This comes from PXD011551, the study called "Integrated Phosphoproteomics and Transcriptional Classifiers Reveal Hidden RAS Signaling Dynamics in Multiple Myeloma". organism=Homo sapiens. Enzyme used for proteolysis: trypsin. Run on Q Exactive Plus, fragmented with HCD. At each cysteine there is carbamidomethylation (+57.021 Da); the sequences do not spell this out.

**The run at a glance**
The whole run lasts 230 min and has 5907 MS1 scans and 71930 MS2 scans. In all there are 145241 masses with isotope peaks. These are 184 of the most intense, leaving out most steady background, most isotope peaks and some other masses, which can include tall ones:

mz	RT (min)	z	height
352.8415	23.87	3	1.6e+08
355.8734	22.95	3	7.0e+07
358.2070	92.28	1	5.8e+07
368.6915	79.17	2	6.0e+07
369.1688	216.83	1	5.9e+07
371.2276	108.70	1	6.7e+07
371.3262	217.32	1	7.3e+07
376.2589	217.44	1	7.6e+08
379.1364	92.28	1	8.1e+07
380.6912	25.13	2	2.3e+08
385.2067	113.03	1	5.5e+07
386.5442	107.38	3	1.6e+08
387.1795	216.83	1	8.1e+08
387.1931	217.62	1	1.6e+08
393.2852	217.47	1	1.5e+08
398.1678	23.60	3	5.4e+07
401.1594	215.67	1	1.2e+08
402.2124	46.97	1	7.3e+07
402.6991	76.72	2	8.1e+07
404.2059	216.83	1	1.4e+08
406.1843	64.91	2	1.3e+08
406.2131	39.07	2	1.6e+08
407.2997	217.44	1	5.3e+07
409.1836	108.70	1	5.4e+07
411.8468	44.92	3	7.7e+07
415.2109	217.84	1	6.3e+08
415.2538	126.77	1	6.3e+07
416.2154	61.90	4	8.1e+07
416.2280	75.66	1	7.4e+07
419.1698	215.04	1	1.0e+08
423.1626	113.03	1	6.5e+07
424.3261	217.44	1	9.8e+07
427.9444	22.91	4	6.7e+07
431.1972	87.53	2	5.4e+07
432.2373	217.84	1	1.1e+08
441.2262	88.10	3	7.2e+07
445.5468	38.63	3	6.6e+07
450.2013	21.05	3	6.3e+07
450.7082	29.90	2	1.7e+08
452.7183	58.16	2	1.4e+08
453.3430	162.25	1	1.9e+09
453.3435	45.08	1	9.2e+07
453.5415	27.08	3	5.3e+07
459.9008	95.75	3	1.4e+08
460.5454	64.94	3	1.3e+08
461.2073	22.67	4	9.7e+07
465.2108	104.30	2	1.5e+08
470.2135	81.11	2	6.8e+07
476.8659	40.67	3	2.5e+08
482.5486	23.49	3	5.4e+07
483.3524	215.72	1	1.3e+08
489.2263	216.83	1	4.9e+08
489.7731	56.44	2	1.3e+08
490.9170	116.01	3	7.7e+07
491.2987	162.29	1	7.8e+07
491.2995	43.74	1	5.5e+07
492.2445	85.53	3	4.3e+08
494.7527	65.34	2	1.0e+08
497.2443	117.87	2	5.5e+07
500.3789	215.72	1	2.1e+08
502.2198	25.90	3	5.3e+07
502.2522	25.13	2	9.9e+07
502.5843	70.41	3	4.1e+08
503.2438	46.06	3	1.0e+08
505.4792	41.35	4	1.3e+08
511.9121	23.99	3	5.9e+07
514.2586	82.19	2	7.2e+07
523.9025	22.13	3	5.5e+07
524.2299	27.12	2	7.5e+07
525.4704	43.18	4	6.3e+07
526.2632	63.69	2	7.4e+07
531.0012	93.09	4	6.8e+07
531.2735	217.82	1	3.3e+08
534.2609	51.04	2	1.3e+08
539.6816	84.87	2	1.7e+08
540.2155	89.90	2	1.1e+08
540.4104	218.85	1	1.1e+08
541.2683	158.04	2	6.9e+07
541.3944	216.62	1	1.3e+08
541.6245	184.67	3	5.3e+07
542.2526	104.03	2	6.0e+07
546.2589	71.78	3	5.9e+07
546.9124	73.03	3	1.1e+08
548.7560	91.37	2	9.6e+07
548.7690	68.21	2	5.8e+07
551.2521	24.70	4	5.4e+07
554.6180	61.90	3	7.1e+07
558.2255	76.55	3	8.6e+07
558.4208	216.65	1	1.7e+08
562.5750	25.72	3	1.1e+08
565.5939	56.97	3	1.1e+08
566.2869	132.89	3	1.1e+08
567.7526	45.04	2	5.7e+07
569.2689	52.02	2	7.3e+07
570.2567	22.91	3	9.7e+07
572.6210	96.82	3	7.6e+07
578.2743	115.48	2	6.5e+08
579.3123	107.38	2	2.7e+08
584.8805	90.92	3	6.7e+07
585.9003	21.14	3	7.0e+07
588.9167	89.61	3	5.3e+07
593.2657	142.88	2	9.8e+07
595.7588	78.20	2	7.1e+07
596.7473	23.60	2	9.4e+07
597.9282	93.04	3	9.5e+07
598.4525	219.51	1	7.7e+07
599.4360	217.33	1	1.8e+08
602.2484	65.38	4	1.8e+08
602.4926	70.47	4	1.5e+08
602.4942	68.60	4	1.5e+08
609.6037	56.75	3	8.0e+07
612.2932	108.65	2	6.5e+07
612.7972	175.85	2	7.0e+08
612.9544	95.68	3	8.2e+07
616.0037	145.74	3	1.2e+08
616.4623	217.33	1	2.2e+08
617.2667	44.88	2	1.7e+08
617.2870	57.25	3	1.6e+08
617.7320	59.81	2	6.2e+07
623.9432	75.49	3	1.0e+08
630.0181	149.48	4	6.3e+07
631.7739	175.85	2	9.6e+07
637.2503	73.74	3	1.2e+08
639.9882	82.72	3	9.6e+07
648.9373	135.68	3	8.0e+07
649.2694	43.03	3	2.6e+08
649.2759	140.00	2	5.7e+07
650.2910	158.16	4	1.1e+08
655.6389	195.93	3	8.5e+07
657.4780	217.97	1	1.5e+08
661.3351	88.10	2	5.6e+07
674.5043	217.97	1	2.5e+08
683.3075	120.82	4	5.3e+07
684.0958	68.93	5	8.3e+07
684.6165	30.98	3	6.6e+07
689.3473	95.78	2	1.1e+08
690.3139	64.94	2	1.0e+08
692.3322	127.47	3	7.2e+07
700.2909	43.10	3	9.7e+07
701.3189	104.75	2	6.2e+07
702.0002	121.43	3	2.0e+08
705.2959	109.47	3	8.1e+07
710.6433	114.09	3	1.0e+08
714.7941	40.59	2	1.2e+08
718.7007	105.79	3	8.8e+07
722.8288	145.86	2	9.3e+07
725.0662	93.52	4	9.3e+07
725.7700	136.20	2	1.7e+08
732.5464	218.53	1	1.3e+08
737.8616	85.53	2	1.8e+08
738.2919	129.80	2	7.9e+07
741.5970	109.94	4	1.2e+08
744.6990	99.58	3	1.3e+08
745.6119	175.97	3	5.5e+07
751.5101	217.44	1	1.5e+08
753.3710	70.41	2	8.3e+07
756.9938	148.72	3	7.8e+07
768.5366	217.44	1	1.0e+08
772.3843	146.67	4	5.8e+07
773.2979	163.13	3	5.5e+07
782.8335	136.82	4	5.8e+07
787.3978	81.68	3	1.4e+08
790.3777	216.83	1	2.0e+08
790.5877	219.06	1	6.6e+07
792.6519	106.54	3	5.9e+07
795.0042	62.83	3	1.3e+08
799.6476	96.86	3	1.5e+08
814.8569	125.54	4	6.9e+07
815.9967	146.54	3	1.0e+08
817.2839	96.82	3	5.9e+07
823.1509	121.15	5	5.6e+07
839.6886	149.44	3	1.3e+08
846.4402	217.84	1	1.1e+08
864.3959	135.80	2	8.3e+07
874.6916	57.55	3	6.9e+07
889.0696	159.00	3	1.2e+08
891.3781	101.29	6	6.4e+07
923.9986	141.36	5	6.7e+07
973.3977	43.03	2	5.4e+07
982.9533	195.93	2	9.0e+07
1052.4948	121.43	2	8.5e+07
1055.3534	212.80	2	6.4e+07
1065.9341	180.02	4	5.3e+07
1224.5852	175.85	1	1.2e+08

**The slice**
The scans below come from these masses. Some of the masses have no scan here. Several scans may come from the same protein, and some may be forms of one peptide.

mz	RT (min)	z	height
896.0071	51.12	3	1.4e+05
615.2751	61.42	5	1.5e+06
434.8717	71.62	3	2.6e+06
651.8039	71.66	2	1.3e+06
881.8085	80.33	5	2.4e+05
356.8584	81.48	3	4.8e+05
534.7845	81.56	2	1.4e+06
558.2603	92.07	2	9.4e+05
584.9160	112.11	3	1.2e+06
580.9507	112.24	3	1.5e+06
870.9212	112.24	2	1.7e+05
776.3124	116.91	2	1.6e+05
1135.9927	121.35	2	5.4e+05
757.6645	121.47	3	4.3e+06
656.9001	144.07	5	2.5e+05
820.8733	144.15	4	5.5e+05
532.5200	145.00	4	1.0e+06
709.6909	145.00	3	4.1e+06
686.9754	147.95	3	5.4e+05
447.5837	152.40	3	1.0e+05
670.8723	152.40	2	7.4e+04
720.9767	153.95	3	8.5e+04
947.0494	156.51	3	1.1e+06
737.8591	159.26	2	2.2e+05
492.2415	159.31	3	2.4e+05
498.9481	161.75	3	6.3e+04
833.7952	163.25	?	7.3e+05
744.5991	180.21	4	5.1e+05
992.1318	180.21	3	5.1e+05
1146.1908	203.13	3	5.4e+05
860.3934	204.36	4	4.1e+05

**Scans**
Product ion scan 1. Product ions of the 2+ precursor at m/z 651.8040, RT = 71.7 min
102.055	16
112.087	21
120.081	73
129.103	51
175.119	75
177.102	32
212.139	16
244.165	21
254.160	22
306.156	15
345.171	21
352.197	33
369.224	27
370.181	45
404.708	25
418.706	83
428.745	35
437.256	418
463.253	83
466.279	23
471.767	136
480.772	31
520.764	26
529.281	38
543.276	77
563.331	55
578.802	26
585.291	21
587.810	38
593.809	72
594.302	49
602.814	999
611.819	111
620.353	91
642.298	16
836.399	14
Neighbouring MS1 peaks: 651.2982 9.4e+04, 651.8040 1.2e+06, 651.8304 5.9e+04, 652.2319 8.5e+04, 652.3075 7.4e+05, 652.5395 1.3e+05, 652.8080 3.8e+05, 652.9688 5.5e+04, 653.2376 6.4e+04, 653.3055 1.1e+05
Call: FDS(ph)PRGPPPPR (99%)
Protein: Sentrin-specific protease 3 (SENP3, Q9H4L4)
What each peak is:
602.814	p-H3PO4^2+
437.256	y8^2+
471.767	y9-H3PO4^2+
620.353	y6
418.706	b8-H3PO4^2+
175.119	y1
120.081	imm(F)
563.331	y5
370.181	b7-H3PO4^2+
529.281	y10-H3PO4^2+
428.745	y8-NH3^2+
352.197	y3-NH3
369.224	y3
520.764	y9^2+
466.279	y4
254.160	y2-H2O
112.087	imm(R-NH3)
642.298	b6-H3PO4
836.399	b8-H3PO4

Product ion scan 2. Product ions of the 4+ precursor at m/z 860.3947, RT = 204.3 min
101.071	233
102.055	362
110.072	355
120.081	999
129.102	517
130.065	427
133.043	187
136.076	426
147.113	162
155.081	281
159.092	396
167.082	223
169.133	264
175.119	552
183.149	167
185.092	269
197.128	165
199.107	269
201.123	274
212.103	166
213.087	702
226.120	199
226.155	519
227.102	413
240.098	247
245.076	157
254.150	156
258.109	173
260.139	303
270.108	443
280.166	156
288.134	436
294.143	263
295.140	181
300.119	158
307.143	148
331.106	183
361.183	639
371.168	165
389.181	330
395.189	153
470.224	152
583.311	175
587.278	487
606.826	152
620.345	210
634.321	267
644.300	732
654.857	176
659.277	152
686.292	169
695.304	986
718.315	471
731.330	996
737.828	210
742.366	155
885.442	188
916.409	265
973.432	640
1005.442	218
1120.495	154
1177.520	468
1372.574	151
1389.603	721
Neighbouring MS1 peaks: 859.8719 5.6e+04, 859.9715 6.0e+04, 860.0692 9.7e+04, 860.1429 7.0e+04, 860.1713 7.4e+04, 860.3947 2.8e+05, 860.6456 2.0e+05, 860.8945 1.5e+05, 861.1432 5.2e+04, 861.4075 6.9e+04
Call: WTPKS(ph)PLDPDSGLLSCTLPN(deam)GFGGQSGPEGER picked at isotope +1 (90%)
Protein: Sentrin-specific protease 3 (SENP3, Q9H4L4)
What each peak is:
120.081	imm(F)
731.330	y7
695.304	y14^2+
644.300	y6
1389.603	y14
213.087	internal DP
973.432	y10
361.183	y3
175.119	y1
226.155	internal PK
587.278	y5
718.315	internal PKS(ph)PLD
1177.520	y12
270.108	internal PN(deam)G
288.134	b2
227.102	internal PE
159.092	imm(W)
102.055	imm(E)
260.139	a2
155.081	internal GP
201.123	internal LS
199.107	internal TP
185.092	internal DP-CO
916.409	y9
294.143	y5^2+
101.071	imm(Q)
1005.442	b8
737.828	b13^2+
133.043	imm(C(cam))
583.311	internal PDSGLL
686.292	y14-H2O^2+
300.119	internal PDS
1120.495	y11
470.224	internal PDSGL
1372.574	y14-NH3

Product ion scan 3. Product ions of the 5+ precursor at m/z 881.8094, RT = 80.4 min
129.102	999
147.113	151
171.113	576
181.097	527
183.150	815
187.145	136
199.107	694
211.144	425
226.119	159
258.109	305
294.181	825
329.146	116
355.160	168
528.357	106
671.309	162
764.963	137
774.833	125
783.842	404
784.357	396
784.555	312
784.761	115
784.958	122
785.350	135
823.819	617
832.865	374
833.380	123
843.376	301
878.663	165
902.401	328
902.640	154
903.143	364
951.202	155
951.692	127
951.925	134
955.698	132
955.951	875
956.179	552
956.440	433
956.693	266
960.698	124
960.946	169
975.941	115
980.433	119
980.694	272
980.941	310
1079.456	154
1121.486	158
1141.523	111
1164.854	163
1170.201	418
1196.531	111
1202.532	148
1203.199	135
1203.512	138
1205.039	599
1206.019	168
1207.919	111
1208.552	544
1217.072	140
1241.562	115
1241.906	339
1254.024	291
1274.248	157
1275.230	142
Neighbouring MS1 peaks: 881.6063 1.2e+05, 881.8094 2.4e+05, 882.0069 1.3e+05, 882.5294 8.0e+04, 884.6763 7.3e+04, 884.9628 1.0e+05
Call: no confident match

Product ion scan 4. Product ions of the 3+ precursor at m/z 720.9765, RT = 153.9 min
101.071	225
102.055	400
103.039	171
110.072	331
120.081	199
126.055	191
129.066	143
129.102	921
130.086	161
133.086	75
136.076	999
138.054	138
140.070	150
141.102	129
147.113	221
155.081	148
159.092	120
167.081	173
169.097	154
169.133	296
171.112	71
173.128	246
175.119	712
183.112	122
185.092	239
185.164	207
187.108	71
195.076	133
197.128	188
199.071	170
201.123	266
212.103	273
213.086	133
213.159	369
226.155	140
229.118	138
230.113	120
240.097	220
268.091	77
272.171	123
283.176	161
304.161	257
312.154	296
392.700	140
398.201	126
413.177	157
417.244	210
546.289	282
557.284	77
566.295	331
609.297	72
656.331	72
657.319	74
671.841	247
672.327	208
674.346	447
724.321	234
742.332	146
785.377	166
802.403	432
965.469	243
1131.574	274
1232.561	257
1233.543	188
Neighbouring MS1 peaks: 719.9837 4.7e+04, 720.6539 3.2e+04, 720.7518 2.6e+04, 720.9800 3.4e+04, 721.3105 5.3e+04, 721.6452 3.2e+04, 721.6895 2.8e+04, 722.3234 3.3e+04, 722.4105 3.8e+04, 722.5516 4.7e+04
Call: QTS(ph)GGPVDASSEYQQELER (35%); else QTSGGPVDASS(ph)EYQQELER (35%); else QTSGGPVDAS(ph)SEYQQELER (30%)
Protein: ATP synthase peripheral stalk subunit F6, mitochondrial (ATP5PF, P18859)
What each peak is for the first candidate:
136.076	imm(Y)
175.119	y1
674.346	y5
802.403	y6
102.055	imm(E)
312.154	internal PVD
546.289	y4
212.103	b2-H2O
304.161	y2
965.469	y7
724.321	b8-H3PO4
101.071	a1
417.244	y3
785.377	y6-NH3
413.177	b5-H3PO4
392.700	y6-H2O^2+
213.086	b2-NH3
230.113	b2
657.319	y5-NH3
609.297	b7-H3PO4
656.331	y5-H2O

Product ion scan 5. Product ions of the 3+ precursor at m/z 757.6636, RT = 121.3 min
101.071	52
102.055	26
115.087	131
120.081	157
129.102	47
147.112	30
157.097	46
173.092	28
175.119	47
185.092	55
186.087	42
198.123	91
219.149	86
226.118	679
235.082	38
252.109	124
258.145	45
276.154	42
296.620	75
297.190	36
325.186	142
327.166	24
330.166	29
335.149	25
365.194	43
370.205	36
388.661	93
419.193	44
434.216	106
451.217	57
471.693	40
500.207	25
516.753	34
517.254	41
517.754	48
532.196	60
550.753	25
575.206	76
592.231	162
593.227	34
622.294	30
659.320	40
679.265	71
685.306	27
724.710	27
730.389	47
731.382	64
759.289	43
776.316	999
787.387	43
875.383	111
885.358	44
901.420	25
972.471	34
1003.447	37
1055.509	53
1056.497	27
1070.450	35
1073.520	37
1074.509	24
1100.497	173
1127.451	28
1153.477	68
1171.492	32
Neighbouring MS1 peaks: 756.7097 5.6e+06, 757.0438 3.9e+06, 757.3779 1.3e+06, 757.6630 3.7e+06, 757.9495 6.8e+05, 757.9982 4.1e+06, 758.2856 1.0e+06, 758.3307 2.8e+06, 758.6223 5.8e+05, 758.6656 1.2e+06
Call: NHLS(ph)PQQGGATPQVPSPCCR (99%)
Protein: Sentrin-specific protease 3 (SENP3, Q9H4L4)
What each peak is:
776.316	y6
226.118	internal PQ
1100.497	y9
592.231	y4
325.186	internal PQV
252.109	b2
875.383	y7
434.216	b4-H3PO4
388.661	y6^2+
198.123	internal PQ-CO
575.206	y4-NH3
296.620	y4^2+
679.265	y5
1153.477	b11-H2O
532.196	b4
451.217	b9-H3PO4^2+
185.092	internal PS
101.071	imm(Q)
175.119	y1
157.097	internal PS-CO
885.358	b7
787.387	b7-H3PO4
365.194	b3
759.289	y6-NH3
186.087	internal QG
659.320	b6-H3PO4
471.693	b8^2+
235.082	b2-NH3
1003.447	y8
1073.520	b11-H3PO4
1070.450	b10
972.471	b10-H3PO4
1171.492	b11
330.166	b6-H3PO4^2+
173.092	internal AT
685.306	y13-NH3^2+
500.207	b9^2+
901.420	b9-H3PO4
335.149	y2
550.753	y9^2+
327.166	internal TPQ

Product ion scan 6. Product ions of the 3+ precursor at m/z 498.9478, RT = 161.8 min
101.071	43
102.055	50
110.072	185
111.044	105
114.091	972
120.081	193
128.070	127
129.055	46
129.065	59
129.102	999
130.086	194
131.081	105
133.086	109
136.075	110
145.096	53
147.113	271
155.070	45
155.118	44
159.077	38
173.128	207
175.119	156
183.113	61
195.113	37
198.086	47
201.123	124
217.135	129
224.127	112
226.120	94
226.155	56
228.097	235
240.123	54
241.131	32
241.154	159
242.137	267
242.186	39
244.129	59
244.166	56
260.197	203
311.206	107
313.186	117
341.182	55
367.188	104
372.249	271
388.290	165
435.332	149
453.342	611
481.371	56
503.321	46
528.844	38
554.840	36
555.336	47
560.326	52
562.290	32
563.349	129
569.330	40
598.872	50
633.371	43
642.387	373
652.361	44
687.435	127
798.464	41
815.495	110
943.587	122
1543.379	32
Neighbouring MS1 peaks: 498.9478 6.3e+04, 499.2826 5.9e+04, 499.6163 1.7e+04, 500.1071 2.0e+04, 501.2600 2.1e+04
Call: ISAS(ph)LKQALDKLK (99%)
Protein: Cysteine and histidine-rich domain-containing protein 1 (CHORDC1, Q9UHD1)
What each peak is:
129.102	y1-H2O
642.387	y12-H3PO4^2+
147.113	y1
173.128	a2
260.197	y2
130.086	y1-NH3
388.290	y3
563.349	y10-H3PO4^2+
687.435	y6
201.123	b2
943.587	y8
313.186	internal QAL
815.495	y7
183.113	b2-H2O
244.166	a3
341.182	b4-H3PO4
598.872	y11-H3PO4^2+
503.321	y4
101.071	imm(Q)
798.464	y7-NH3
569.330	b11-H3PO4^2+
242.186	y2-H2O
528.844	y9^2+

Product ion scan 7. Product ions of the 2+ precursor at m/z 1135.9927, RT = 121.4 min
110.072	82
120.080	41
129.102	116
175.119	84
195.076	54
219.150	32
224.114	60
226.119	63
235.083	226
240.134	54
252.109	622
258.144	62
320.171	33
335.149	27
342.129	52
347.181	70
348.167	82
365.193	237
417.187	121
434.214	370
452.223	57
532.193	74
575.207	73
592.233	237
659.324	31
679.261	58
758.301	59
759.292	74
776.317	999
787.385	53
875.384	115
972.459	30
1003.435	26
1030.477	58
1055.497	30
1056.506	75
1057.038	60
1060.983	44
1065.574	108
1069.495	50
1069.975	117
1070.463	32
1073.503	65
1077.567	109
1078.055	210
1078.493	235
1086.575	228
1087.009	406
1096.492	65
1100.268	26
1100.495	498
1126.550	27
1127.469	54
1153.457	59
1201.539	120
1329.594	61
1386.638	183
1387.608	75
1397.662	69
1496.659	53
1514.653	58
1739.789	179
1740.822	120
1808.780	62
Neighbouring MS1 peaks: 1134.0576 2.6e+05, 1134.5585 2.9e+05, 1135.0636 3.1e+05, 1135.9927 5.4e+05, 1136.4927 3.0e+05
The same neutral mass as scan 5, in a different charge state and at about the same time. Recurring here: scan 5's y1, y2, y4, y5, y6, y7, y8 and y9.
Call: NHLS(ph)PQQGGATPQVPSPCCR (99%)
Protein: Sentrin-specific protease 3 (SENP3, Q9H4L4)
What each peak is:
776.317	y6
252.109	b2
1100.495	y9
1087.009	p-H3PO4^2+
434.214	b4-H3PO4
592.233	y4
365.193	b3
235.083	b2-NH3
1386.638	y13
1739.789	y16
1201.539	y10
1069.975	y19-H2O^2+
875.384	y7
175.119	y1
348.167	b3-NH3
110.072	imm(H)
532.193	b4
759.292	y6-NH3
575.207	y4-NH3
347.181	b3-H2O
1073.503	b11-H3PO4
226.119	internal PQ
1329.594	y12
224.114	a2
758.301	y6-H2O
679.261	y5
1127.469	p-NH3^2+
787.385	b7-H3PO4
1496.659	y14-H2O
1070.463	y19-NH3^2+
659.324	b6-H3PO4
972.459	b10-H3PO4
335.149	y2
1003.435	y8

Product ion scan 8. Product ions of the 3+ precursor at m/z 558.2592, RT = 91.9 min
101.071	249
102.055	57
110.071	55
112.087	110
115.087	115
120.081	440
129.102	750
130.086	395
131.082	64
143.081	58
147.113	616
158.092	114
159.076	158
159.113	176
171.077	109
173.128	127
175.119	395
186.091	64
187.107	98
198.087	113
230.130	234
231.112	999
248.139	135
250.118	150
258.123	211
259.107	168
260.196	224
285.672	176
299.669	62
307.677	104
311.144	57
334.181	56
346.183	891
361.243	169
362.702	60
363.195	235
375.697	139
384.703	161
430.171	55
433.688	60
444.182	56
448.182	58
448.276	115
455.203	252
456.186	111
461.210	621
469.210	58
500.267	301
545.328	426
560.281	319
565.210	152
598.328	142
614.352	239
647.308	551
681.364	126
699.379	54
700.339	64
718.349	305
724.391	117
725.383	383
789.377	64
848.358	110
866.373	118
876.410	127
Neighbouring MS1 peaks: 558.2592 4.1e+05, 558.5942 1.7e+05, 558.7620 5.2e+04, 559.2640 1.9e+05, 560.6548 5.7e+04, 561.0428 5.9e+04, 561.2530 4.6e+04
Call: S(ph)RTASLTSAASVDGNR (55%); else SRT(ph)ASLTSAASVDGNR (25%); else SRTAS(ph)LTSAASVDGNR (15%)
Protein: Protein NDRG2 (NDRG2, Q9UN36)
What each peak is for the first candidate:
231.112	y4^2+
346.183	y3
461.210	y4
647.308	y6
175.119	y1
560.281	y5
718.349	y7
565.210	b5-H2O
598.328	b6-H3PO4
876.410	y9
866.373	b8-H2O
158.092	y1-NH3
112.087	imm(R-NH3)
700.339	y7-H2O
789.377	y8
299.669	b6-H3PO4^2+
433.688	b8-H2O^2+
469.210	b9-H2O^2+
444.182	y4-NH3
699.379	b7-H3PO4

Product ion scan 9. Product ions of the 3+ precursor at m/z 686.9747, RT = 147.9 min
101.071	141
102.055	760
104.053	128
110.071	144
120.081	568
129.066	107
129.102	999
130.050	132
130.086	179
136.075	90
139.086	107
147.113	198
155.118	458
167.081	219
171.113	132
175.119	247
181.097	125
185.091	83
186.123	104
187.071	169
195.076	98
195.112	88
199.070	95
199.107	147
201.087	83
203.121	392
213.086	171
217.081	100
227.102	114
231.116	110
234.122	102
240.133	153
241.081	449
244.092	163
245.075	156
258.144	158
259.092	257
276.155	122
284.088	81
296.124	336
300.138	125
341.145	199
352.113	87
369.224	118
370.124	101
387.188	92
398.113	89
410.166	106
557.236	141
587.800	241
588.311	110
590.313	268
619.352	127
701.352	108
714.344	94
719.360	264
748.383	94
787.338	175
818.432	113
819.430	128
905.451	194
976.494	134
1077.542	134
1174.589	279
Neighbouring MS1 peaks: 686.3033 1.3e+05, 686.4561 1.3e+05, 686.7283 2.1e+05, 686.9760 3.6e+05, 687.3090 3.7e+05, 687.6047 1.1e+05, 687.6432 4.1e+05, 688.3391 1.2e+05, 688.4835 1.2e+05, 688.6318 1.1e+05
Call: VMS(ph)PENFPTASVEGKEEK (99%)
Protein: Chromodomain-helicase-DNA-binding protein 9 (CHD9, Q3L8U1)
What each peak is:
129.102	y1-H2O
102.055	imm(E)
120.081	imm(F)
203.121	a2
1174.589	y11
590.313	y5
719.360	y6
587.800	y11^2+
341.145	internal PEN
147.113	y1
905.451	y8
130.086	y1-NH3
787.338	b7-H3PO4
258.144	y2-H2O
1077.542	y10
976.494	y9
104.053	imm(M)
300.138	b3-H3PO4
276.155	y2
818.432	y7
231.116	b2
701.352	y6-H2O
370.124	a3
387.188	y3-H2O
398.113	b3

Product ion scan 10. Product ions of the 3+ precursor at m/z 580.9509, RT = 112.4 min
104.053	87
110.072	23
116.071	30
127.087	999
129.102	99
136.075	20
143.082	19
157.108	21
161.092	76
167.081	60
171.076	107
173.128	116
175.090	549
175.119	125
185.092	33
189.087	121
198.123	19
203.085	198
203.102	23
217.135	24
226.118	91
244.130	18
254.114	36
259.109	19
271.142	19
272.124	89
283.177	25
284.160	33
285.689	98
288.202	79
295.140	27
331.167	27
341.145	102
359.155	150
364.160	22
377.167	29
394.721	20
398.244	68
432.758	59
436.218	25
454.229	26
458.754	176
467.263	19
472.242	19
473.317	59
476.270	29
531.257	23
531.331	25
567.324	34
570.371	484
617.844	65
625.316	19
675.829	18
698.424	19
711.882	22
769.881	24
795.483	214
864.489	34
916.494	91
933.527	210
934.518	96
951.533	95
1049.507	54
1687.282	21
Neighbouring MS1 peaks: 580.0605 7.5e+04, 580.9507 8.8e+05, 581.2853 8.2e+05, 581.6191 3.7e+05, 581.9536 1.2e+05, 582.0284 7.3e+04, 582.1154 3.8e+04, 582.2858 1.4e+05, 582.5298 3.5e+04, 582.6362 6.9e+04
Call: AMSTTSISS(ph)PQPGKLR (98%)
Protein: Drebrin-like protein (DBNL, Q9UJU6)
What each peak is:
175.090	a2
570.371	y5
795.483	y7
203.085	b2
175.119	y1
189.087	internal ST
171.076	internal ST-H2O
285.689	y5^2+
951.533	y9-H3PO4
226.118	internal PQ
104.053	imm(M)
288.202	y2
161.092	internal ST-CO
398.244	y7^2+
432.758	y8-H3PO4^2+
473.317	y4
1049.507	y9
185.092	internal TT-H2O
476.270	y9-H3PO4^2+
377.167	internal STTS
283.177	internal PGK
769.881	y14^2+
203.102	internal TT
157.108	y1-H2O
698.424	y6
625.316	y11^2+
198.123	internal PQ-CO

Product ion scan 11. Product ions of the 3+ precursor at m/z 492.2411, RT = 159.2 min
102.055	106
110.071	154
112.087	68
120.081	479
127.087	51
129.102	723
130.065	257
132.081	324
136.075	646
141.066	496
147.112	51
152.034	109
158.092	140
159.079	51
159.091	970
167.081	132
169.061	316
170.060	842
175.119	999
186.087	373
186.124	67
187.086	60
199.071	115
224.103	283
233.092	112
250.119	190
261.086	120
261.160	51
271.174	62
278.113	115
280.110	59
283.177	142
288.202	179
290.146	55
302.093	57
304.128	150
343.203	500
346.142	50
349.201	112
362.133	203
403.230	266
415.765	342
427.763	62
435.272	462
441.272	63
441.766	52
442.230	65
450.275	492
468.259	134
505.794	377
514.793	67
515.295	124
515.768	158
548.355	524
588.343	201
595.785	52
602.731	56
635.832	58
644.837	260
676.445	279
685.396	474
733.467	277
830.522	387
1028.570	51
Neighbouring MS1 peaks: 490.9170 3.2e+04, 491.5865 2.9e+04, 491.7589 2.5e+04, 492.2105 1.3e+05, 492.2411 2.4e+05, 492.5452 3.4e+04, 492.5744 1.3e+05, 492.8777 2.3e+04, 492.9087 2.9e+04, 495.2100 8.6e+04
Call: ANYES(ph)PGKIFLR (99%)
Protein: Mis18-binding protein 1 (MIS18BP1, Q6P0N0)
What each peak is:
175.119	y1
136.075	imm(Y)
548.355	y4
450.275	y8-H3PO4^2+
120.081	imm(F)
435.272	y3
830.522	y7
186.087	b2
415.765	y7^2+
169.061	b2-NH3
676.445	y5
733.467	y6
288.202	y2
283.177	internal PGK
158.092	a2
102.055	imm(E)
112.087	imm(R-NH3)
514.793	y9-H3PO4^2+
271.174	y2-NH3

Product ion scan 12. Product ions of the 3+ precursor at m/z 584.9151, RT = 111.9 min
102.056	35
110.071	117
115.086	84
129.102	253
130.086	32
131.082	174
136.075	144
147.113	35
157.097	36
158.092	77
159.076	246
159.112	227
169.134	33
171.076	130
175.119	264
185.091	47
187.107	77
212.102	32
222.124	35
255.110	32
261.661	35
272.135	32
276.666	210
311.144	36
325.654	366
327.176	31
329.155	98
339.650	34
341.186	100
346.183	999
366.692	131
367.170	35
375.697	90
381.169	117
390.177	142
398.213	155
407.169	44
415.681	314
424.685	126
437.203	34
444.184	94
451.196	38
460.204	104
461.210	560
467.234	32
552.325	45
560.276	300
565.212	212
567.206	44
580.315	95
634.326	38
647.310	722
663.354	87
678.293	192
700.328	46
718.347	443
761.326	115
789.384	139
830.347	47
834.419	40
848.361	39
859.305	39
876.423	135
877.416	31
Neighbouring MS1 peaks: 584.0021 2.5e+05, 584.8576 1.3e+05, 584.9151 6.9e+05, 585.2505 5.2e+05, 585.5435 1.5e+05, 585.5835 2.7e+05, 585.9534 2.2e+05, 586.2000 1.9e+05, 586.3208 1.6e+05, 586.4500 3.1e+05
Call: S(ph)RTAS(ph)LTSAASVDGNR (75%); else SRT(ph)AS(ph)LTSAASVDGNR (25%)
Protein: Protein NDRG2 (NDRG2, Q9UN36)
What each peak is for the first candidate:
346.183	y3
647.310	y6
461.210	y4
718.347	y7
560.276	y5
175.119	y1
159.076	internal SA
159.112	internal SV-CO
565.212	b5-H3PO4
678.293	b6-H3PO4
131.082	internal SA-CO
398.213	b4-H3PO4
390.177	b7-H3PO4^2+
789.384	y8
876.423	y9
329.155	y3-NH3
444.184	y4-NH3
158.092	y1-NH3
187.107	internal SV
859.305	b7-H2O
339.650	b6-H3PO4^2+
272.135	y2-NH3
327.176	b3-H3PO4

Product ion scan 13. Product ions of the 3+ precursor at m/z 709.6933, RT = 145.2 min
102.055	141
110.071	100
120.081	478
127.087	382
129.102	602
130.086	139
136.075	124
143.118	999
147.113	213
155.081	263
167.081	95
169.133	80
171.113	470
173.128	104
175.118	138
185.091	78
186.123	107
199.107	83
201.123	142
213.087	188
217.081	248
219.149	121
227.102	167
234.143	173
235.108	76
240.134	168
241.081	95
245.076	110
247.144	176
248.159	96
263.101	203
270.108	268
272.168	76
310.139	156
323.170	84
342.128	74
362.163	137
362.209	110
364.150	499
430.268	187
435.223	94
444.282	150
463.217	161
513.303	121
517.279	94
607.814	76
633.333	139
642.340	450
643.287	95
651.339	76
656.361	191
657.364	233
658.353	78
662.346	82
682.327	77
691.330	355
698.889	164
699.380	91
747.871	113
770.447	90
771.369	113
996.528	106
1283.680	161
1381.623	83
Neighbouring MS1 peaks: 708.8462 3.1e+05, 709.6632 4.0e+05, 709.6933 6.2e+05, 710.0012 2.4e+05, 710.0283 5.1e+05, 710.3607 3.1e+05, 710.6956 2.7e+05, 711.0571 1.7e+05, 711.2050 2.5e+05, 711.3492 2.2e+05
Call: AVTDFVIPECQKKS(ph)PISK (90%)
Protein: Mis18-binding protein 1 (MIS18BP1, Q6P0N0)
What each peak is:
143.118	a2
129.102	y1-H2O
364.150	internal TDF
120.081	imm(F)
171.113	b2
642.340	y11-H3PO4^2+
691.330	y11^2+
147.113	y1
234.143	y2
698.889	y12-H3PO4^2+
1283.680	y11-H3PO4
463.217	internal VTDF
444.282	y4
102.055	imm(E)
130.086	y1-NH3
513.303	y5-H3PO4
747.871	y12^2+
643.287	internal PECQK
682.327	y11-H2O^2+

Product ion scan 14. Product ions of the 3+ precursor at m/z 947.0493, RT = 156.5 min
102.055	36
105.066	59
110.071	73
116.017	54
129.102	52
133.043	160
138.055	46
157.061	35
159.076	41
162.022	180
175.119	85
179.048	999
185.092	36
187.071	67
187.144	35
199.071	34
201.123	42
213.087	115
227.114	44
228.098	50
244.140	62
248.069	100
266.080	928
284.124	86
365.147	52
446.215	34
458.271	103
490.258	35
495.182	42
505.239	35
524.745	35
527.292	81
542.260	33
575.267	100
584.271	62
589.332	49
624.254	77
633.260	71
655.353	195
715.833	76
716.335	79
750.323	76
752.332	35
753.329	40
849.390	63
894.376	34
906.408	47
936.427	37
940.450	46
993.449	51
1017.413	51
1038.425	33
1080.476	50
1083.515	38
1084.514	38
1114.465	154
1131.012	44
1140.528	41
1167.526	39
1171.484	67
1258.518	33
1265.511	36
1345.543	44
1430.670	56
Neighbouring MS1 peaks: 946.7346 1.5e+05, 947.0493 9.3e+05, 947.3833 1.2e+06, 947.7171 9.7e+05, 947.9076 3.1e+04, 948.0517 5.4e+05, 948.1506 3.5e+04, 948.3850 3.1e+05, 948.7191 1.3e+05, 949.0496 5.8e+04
Call: SRTLS(ph)QS(ph)SESGTLSSGPPGHTMEVSC (35%); else SRTLS(ph)QSS(ph)ESGTLSSGPPGHTMEVSC (25%); else SRTLS(ph)QSSESGT(ph)LSSGPPGHTMEVSC (15%); else SRTLS(ph)QSSES(ph)GTLSSGPPGHTMEVSC (10%)
Protein: Protein NDRG2 (NDRG2, Q9UN36)
What each peak is for the first candidate:
179.048	y1
266.080	y2
655.353	b6-H3PO4
133.043	imm(C(cam))
1114.465	y10
458.271	b4
248.069	y2-H2O
527.292	b5-H3PO4
110.071	imm(H)
1171.484	y11
244.140	b2
365.147	y3
1017.413	y9
1345.543	y13
227.114	b2-NH3
201.123	internal LS
495.182	b8-H2O^2+
159.076	internal GT
753.329	b6
102.055	imm(E)
1258.518	y12
1038.425	b9-H3PO4

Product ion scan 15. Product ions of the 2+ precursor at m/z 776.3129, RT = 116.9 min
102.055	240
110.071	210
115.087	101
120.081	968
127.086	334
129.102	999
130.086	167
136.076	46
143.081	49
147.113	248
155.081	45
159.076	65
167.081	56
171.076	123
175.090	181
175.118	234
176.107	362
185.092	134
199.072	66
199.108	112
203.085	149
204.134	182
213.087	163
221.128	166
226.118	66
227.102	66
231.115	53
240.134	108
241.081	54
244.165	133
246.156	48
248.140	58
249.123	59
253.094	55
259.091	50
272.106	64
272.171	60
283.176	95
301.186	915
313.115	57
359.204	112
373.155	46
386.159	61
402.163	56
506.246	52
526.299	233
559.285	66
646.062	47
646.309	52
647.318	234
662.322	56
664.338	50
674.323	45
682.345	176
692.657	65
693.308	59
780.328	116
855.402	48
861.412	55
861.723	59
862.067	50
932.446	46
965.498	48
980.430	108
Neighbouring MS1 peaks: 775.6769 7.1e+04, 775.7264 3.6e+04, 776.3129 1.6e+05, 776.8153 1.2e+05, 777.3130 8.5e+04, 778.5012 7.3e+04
Call: AMS(ph)TTSISS(ph)PQPGK (40%); else AMST(ph)TSISS(ph)PQPGK (20%); else AMSTT(ph)SISS(ph)PQPGK (15%); else AMSTTS(ph)ISS(ph)PQPGK (5%)
Protein: Drebrin-like protein (DBNL, Q9UJU6)
What each peak is for the first candidate:
129.102	y1-H2O
301.186	y3
147.113	y1
526.299	y5
204.134	y2
175.090	a2
682.345	y7-H3PO4
130.086	y1-NH3
203.085	b2
780.328	y7
283.176	y3-H2O
272.106	b3-H3PO4
373.155	b4-H3PO4
674.323	b7-H3PO4

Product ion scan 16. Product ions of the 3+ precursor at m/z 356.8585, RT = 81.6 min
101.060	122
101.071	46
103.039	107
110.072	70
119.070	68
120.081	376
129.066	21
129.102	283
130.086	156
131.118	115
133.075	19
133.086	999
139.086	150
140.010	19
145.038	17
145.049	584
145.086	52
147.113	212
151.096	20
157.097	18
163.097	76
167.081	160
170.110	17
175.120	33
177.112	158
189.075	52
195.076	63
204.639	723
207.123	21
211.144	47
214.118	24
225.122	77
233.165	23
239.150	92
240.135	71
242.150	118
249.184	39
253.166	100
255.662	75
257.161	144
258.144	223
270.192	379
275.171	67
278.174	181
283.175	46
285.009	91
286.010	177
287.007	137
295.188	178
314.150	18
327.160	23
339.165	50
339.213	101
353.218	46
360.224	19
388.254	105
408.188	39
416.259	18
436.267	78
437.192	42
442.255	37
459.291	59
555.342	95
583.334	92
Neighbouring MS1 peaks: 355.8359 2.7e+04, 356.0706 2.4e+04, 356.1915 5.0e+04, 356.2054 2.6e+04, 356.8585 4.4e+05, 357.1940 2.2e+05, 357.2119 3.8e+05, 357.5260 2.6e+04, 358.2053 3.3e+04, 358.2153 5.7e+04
Call: LRS(ph)PFLQK (99%)
Protein: Drebrin-like protein (DBNL, Q9UJU6)
What each peak is:
270.192	b2
120.081	imm(F)
129.102	y1-H2O
258.144	y2-NH3
147.113	y1
130.086	y1-NH3
257.161	y2-H2O
388.254	y3
339.213	b3-H3PO4
253.166	b2-NH3
583.334	b5-H3PO4
436.267	b4-H3PO4
275.171	y2
101.071	imm(Q)
437.192	b3
170.110	b3-H3PO4^2+

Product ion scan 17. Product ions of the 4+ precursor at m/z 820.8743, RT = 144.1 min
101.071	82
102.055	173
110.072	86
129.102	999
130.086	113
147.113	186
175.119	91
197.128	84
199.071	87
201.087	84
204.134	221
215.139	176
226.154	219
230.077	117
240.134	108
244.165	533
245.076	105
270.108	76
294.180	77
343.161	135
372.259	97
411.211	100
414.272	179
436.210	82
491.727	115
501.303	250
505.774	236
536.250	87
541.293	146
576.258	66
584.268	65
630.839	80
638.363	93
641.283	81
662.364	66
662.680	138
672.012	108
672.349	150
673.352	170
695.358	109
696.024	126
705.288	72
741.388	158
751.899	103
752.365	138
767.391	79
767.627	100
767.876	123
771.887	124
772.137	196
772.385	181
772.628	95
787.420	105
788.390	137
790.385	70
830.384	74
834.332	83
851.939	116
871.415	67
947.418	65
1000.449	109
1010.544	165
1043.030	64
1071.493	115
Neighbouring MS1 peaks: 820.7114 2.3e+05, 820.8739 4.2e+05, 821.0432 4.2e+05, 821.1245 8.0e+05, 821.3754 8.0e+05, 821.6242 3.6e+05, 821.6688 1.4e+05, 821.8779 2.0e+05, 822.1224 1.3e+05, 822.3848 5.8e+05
Call: KQTRPFSATKDELAELS(ph)EAES(ph)EGDEKPK (90%)
Protein: Chromodomain-helicase-DNA-binding protein 9 (CHD9, Q3L8U1)
What each peak is:
129.102	y1-H2O
244.165	y2
501.303	y4
226.154	y2-H2O
147.113	y1
102.055	imm(E)
673.352	y6
851.939	b15^2+
1071.493	y10-H3PO4
130.086	y1-NH3
695.358	b12^2+
1000.449	y9-H3PO4
240.134	b2-NH3
787.420	b14^2+
751.899	b13^2+
372.259	y3
536.250	y10-H3PO4^2+
436.210	y8-H3PO4^2+
101.071	imm(Q)
630.839	b11^2+
871.415	y8-H3PO4
1043.030	b19-H3PO4^2+

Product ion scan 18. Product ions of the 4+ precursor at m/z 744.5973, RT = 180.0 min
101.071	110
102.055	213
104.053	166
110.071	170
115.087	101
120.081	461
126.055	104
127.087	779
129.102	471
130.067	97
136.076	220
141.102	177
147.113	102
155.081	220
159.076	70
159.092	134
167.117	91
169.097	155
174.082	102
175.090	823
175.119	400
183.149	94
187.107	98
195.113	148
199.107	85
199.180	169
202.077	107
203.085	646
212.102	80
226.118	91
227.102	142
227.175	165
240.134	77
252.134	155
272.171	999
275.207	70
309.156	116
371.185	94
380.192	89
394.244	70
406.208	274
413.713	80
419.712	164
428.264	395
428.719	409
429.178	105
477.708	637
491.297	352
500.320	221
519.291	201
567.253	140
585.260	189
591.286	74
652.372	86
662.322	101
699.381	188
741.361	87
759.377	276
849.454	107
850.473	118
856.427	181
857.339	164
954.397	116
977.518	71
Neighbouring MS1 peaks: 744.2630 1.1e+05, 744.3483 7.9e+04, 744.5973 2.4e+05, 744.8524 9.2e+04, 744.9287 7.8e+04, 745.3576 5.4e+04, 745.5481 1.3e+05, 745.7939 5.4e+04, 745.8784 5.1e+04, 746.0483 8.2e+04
Call: MKETIQGTGSWGPEPPGPGIPPAYSS(ph)PR picked at isotope +1 (25%); else MKETIQGTGSWGPEPPGPGIPPAYS(ph)SPR picked at isotope +1 (10%)
Protein: Sentrin-specific protease 3 (SENP3, Q9H4L4), if the peptide is right
What each peak is for the first candidate:
272.171	y2
477.708	y8^2+
428.719	y8-H3PO4^2+
175.119	y1
759.377	y7-H3PO4
406.208	internal PPGPG
136.076	imm(Y)
102.055	imm(E)
519.291	internal PPGPGI
856.427	y8-H3PO4
104.053	imm(M)
857.339	y7
252.134	internal PPG
159.092	imm(W)
309.156	internal PGPG
954.397	y8
101.071	imm(Q)
429.178	y7^2+
662.322	y6-H3PO4
380.192	y7-H3PO4^2+
212.102	internal GPG
591.286	y5-H3PO4

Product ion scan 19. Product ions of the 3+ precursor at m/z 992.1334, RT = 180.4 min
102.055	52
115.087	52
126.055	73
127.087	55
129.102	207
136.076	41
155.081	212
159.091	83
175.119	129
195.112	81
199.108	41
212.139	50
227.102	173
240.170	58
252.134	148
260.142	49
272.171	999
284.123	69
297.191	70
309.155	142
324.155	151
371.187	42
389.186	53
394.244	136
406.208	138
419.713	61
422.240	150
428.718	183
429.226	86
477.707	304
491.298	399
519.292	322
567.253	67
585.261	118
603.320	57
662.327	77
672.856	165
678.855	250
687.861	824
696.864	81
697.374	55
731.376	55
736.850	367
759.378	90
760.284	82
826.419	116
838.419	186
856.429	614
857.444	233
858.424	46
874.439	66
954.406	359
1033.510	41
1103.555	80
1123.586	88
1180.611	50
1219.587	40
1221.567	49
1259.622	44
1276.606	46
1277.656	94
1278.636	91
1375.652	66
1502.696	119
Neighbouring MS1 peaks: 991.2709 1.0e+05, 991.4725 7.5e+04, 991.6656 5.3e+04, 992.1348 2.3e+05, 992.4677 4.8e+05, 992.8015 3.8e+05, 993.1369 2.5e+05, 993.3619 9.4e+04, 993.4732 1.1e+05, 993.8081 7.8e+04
Call: MKETIQGTGSWGPEPPGPGIPPAYSS(ph)PR (85%); else MKETIQGTGSWGPEPPGPGIPPAYS(ph)SPR (10%)
Protein: Sentrin-specific protease 3 (SENP3, Q9H4L4)
What each peak is for the first candidate:
272.171	y2
687.861	y14-H3PO4^2+
856.429	y8-H3PO4
736.850	y14^2+
954.406	y8
519.292	internal PPGPGI
477.707	y8^2+
155.081	internal GP
428.718	y8-H3PO4^2+
227.102	internal PE
324.155	internal PEP
422.240	internal PGPGI
252.134	internal PPG
309.155	internal PGPG
406.208	internal PPGPG
175.119	y1
1502.696	b14
1277.656	y13-H3PO4
759.378	y7-H3PO4
1123.586	y11-H3PO4
159.091	imm(W)
195.112	internal PP
662.327	y6-H3PO4
284.123	internal GPE
1375.652	y13
603.320	b5
127.087	internal GP-CO
731.376	b6
389.186	b3
102.055	imm(E)
1180.611	y12-H3PO4
1221.567	y11
260.142	b2
1276.606	b12
1259.622	b25-H2O^2+
136.076	imm(Y)
199.108	internal PE-CO
1033.510	b10
1219.587	b11

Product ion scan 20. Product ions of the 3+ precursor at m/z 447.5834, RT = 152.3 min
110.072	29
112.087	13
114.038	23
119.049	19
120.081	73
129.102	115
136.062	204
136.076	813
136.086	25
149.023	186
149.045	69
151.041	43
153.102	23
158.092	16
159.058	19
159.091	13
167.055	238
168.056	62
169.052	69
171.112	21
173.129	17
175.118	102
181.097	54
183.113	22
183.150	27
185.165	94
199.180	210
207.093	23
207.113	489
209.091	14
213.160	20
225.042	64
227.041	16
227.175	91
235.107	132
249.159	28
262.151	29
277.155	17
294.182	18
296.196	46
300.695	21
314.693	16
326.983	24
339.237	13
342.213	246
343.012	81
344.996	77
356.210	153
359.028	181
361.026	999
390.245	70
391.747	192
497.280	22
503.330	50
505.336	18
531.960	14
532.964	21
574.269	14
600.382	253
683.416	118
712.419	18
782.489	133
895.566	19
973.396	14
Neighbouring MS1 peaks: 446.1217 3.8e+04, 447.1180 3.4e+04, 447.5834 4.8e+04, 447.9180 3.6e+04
Call: AYILVT(ph)PLKSR (99%)
Protein: Mis18-binding protein 1 (MIS18BP1, Q6P0N0)
What each peak is:
136.076	imm(Y)
207.113	a2
600.382	y5
342.213	y6-H3PO4^2+
199.180	internal IL-CO
391.747	y7-H3PO4^2+
782.489	y7-H3PO4
235.107	b2
683.416	y6-H3PO4
175.118	y1
185.165	internal LV-CO
227.175	internal IL
390.245	y3
503.330	y4
262.151	y2
249.159	internal YI-CO
497.280	y8^2+
300.695	y5^2+
213.160	internal LV
895.566	y8-H3PO4
277.155	internal YI
158.092	y1-NH3
112.087	imm(R-NH3)
339.237	internal PLK

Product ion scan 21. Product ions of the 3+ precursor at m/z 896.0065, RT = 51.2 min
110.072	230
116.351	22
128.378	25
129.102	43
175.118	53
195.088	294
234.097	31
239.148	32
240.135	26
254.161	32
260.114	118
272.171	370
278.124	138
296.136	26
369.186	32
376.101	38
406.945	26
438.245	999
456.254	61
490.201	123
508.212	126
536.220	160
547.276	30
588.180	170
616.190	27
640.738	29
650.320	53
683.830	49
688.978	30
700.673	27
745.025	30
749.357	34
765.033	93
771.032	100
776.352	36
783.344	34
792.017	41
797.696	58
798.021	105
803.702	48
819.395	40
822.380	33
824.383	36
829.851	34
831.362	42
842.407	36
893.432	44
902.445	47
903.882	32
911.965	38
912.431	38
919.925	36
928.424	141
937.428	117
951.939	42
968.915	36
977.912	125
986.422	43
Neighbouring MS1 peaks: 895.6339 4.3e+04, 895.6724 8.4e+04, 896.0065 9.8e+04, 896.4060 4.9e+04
Call: no confident match

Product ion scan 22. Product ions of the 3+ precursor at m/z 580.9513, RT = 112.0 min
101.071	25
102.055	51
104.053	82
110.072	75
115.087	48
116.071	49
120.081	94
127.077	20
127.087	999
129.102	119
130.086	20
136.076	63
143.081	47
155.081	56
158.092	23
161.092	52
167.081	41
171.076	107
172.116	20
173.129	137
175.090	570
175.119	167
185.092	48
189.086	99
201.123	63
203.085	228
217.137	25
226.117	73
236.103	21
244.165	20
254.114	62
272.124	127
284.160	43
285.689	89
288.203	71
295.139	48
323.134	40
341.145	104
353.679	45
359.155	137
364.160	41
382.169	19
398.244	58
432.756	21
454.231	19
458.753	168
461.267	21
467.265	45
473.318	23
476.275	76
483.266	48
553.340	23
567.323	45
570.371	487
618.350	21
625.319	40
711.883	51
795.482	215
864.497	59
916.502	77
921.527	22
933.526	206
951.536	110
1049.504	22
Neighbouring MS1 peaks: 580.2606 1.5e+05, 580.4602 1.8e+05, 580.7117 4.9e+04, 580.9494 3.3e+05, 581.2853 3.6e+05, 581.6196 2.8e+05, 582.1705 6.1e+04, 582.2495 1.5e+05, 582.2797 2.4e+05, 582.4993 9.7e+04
The same precursor as scan 10 and at about the same time. Recurring here: scan 10's y2, y4, y5, y5^2+, y7, y7^2+, y9 and y11^2+.
Call: AMSTTSISS(ph)PQPGKLR (98%)
Protein: Drebrin-like protein (DBNL, Q9UJU6)
What each peak is:
175.090	a2
570.371	y5
203.085	b2
795.482	y7
175.119	y1
951.536	y9-H3PO4
285.689	y5^2+
104.053	imm(M)
476.275	y9-H3PO4^2+
288.203	y2
864.497	y8-H3PO4
398.244	y7^2+
625.319	y11^2+
101.071	imm(Q)
158.092	y1-NH3
473.318	y4
553.340	y5-NH3
1049.504	y9
432.756	y8-H3PO4^2+

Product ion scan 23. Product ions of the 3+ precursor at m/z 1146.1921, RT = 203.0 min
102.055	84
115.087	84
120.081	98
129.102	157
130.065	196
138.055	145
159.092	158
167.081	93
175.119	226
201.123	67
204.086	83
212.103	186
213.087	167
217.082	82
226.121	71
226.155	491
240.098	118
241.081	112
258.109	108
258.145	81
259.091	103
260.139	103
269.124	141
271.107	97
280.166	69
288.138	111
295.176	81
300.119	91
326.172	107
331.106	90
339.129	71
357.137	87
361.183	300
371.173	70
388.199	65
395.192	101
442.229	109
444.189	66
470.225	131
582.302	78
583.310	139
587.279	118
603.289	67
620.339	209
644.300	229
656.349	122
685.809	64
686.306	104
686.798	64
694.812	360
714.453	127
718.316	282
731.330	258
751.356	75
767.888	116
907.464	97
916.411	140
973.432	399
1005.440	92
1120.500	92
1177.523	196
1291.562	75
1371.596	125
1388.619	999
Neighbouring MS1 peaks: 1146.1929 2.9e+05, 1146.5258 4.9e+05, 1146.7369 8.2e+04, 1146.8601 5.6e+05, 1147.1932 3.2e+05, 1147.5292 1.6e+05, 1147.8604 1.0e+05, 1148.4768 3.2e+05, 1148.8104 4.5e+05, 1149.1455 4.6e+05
Call: WTPKS(ph)PLDPDSGLLSCTLPNGFGGQSGPEGER (85%)
Protein: Sentrin-specific protease 3 (SENP3, Q9H4L4)
What each peak is:
1388.619	y14
226.155	internal PK
973.432	y10
694.812	y14^2+
361.183	y3
718.316	internal PKS(ph)PLD
731.330	y7
644.300	y6
175.119	y1
1177.523	y12
212.103	internal PN
213.087	internal DP
159.092	imm(W)
269.124	internal PNG
916.411	y9
583.310	internal PDSGLL
470.225	internal PDSGL
1371.596	y14-NH3
587.279	y5
288.138	b2
326.172	internal PLD
686.306	y14-NH3^2+
260.139	a2
120.081	imm(F)
907.464	b8-H3PO4
1120.500	y11
1005.440	b8
300.119	internal PDS
102.055	imm(E)
258.145	internal SGL
582.302	b5-H3PO4
1291.562	y13
751.356	y15^2+
201.123	internal LS
603.289	internal PKS(ph)PL
685.809	y14-H2O^2+

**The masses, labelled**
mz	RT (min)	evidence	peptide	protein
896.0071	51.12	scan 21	unknown	-
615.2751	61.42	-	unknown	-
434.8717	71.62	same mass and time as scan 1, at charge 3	FDS(ph)PRGPPPPR	SENP3
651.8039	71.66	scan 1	FDS(ph)PRGPPPPR	SENP3
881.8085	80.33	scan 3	unknown	-
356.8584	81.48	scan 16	LRS(ph)PFLQK	DBNL
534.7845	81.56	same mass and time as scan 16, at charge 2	LRS(ph)PFLQK	DBNL
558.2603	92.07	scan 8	S(ph)RTASLTSAASVDGNR (site uncertain)	NDRG2
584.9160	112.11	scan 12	S(ph)RTAS(ph)LTSAASVDGNR (site uncertain)	NDRG2
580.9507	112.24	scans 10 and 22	AMSTTSISS(ph)PQPGKLR	DBNL
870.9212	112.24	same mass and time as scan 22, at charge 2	AMSTTSISS(ph)PQPGKLR	DBNL
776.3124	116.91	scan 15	AMS(ph)TTSISS(ph)PQPGK (site uncertain)	DBNL
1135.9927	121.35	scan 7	NHLS(ph)PQQGGATPQVPSPCCR	SENP3
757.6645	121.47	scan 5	NHLS(ph)PQQGGATPQVPSPCCR	SENP3
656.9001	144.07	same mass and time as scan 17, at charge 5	KQTRPFSATKDELAELS(ph)EAES(ph)EGDEKPK	CHD9
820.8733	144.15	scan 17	KQTRPFSATKDELAELS(ph)EAES(ph)EGDEKPK	CHD9
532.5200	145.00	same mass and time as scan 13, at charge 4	AVTDFVIPECQKKS(ph)PISK	MIS18BP1
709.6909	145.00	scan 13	AVTDFVIPECQKKS(ph)PISK	MIS18BP1
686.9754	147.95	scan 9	VMS(ph)PENFPTASVEGKEEK	CHD9
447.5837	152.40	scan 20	AYILVT(ph)PLKSR	MIS18BP1
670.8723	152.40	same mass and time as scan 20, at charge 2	AYILVT(ph)PLKSR	MIS18BP1
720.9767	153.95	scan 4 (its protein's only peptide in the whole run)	QTS(ph)GGPVDASSEYQQELER (site uncertain)	ATP5PF (rests on one peptide)
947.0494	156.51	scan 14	SRTLS(ph)QS(ph)SESGTLSSGPPGHTMEVSC (site uncertain)	NDRG2
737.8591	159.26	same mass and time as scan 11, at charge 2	ANYES(ph)PGKIFLR	MIS18BP1
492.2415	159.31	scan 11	ANYES(ph)PGKIFLR	MIS18BP1
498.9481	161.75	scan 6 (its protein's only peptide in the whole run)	ISAS(ph)LKQALDKLK	CHORDC1 (rests on one peptide)
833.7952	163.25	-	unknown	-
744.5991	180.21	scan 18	MKETIQGTGSWGPEPPGPGIPPAYSS(ph)PR picked at isotope +1 (only a guess)	SENP3, if the peptide is right
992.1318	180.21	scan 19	MKETIQGTGSWGPEPPGPGIPPAYSS(ph)PR (site uncertain)	SENP3
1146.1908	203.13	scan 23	WTPKS(ph)PLDPDSGLLSCTLPNGFGGQSGPEGER	SENP3
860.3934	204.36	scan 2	WTPKS(ph)PLDPDSGLLSCTLPN(deam)GFGGQSGPEGER picked at isotope +1	SENP3

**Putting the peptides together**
- Scans 1, 2, 5, 7, 19 and 23: 4 peptides of Sentrin-specific protease 3 (SENP3, Q9H4L4). These scans cover residues 1-28, 166-196 and 228-259 of its 574 residues. Scan 18 may belong here too.
- Scans 8, 12 and 14: 2 peptides of Protein NDRG2 (NDRG2, Q9UN36). These scans cover residues 328-343 and 346-371 of its 371 residues.
- Scans 9 and 17: 2 peptides of Chromodomain-helicase-DNA-binding protein 9 (CHD9, Q3L8U1). These scans cover residues 548-565 and 1452-1479 of its 2897 residues.
- Scans 10, 15, 16 and 22: 3 peptides of Drebrin-like protein (DBNL, Q9UJU6). These scans cover residues 267-288 of its 430 residues.
- Scans 11, 13 and 20: 3 peptides of Mis18-binding protein 1 (MIS18BP1, Q6P0N0). These scans cover residues 106-117, 648-658 and 677-694 of its 1132 residues.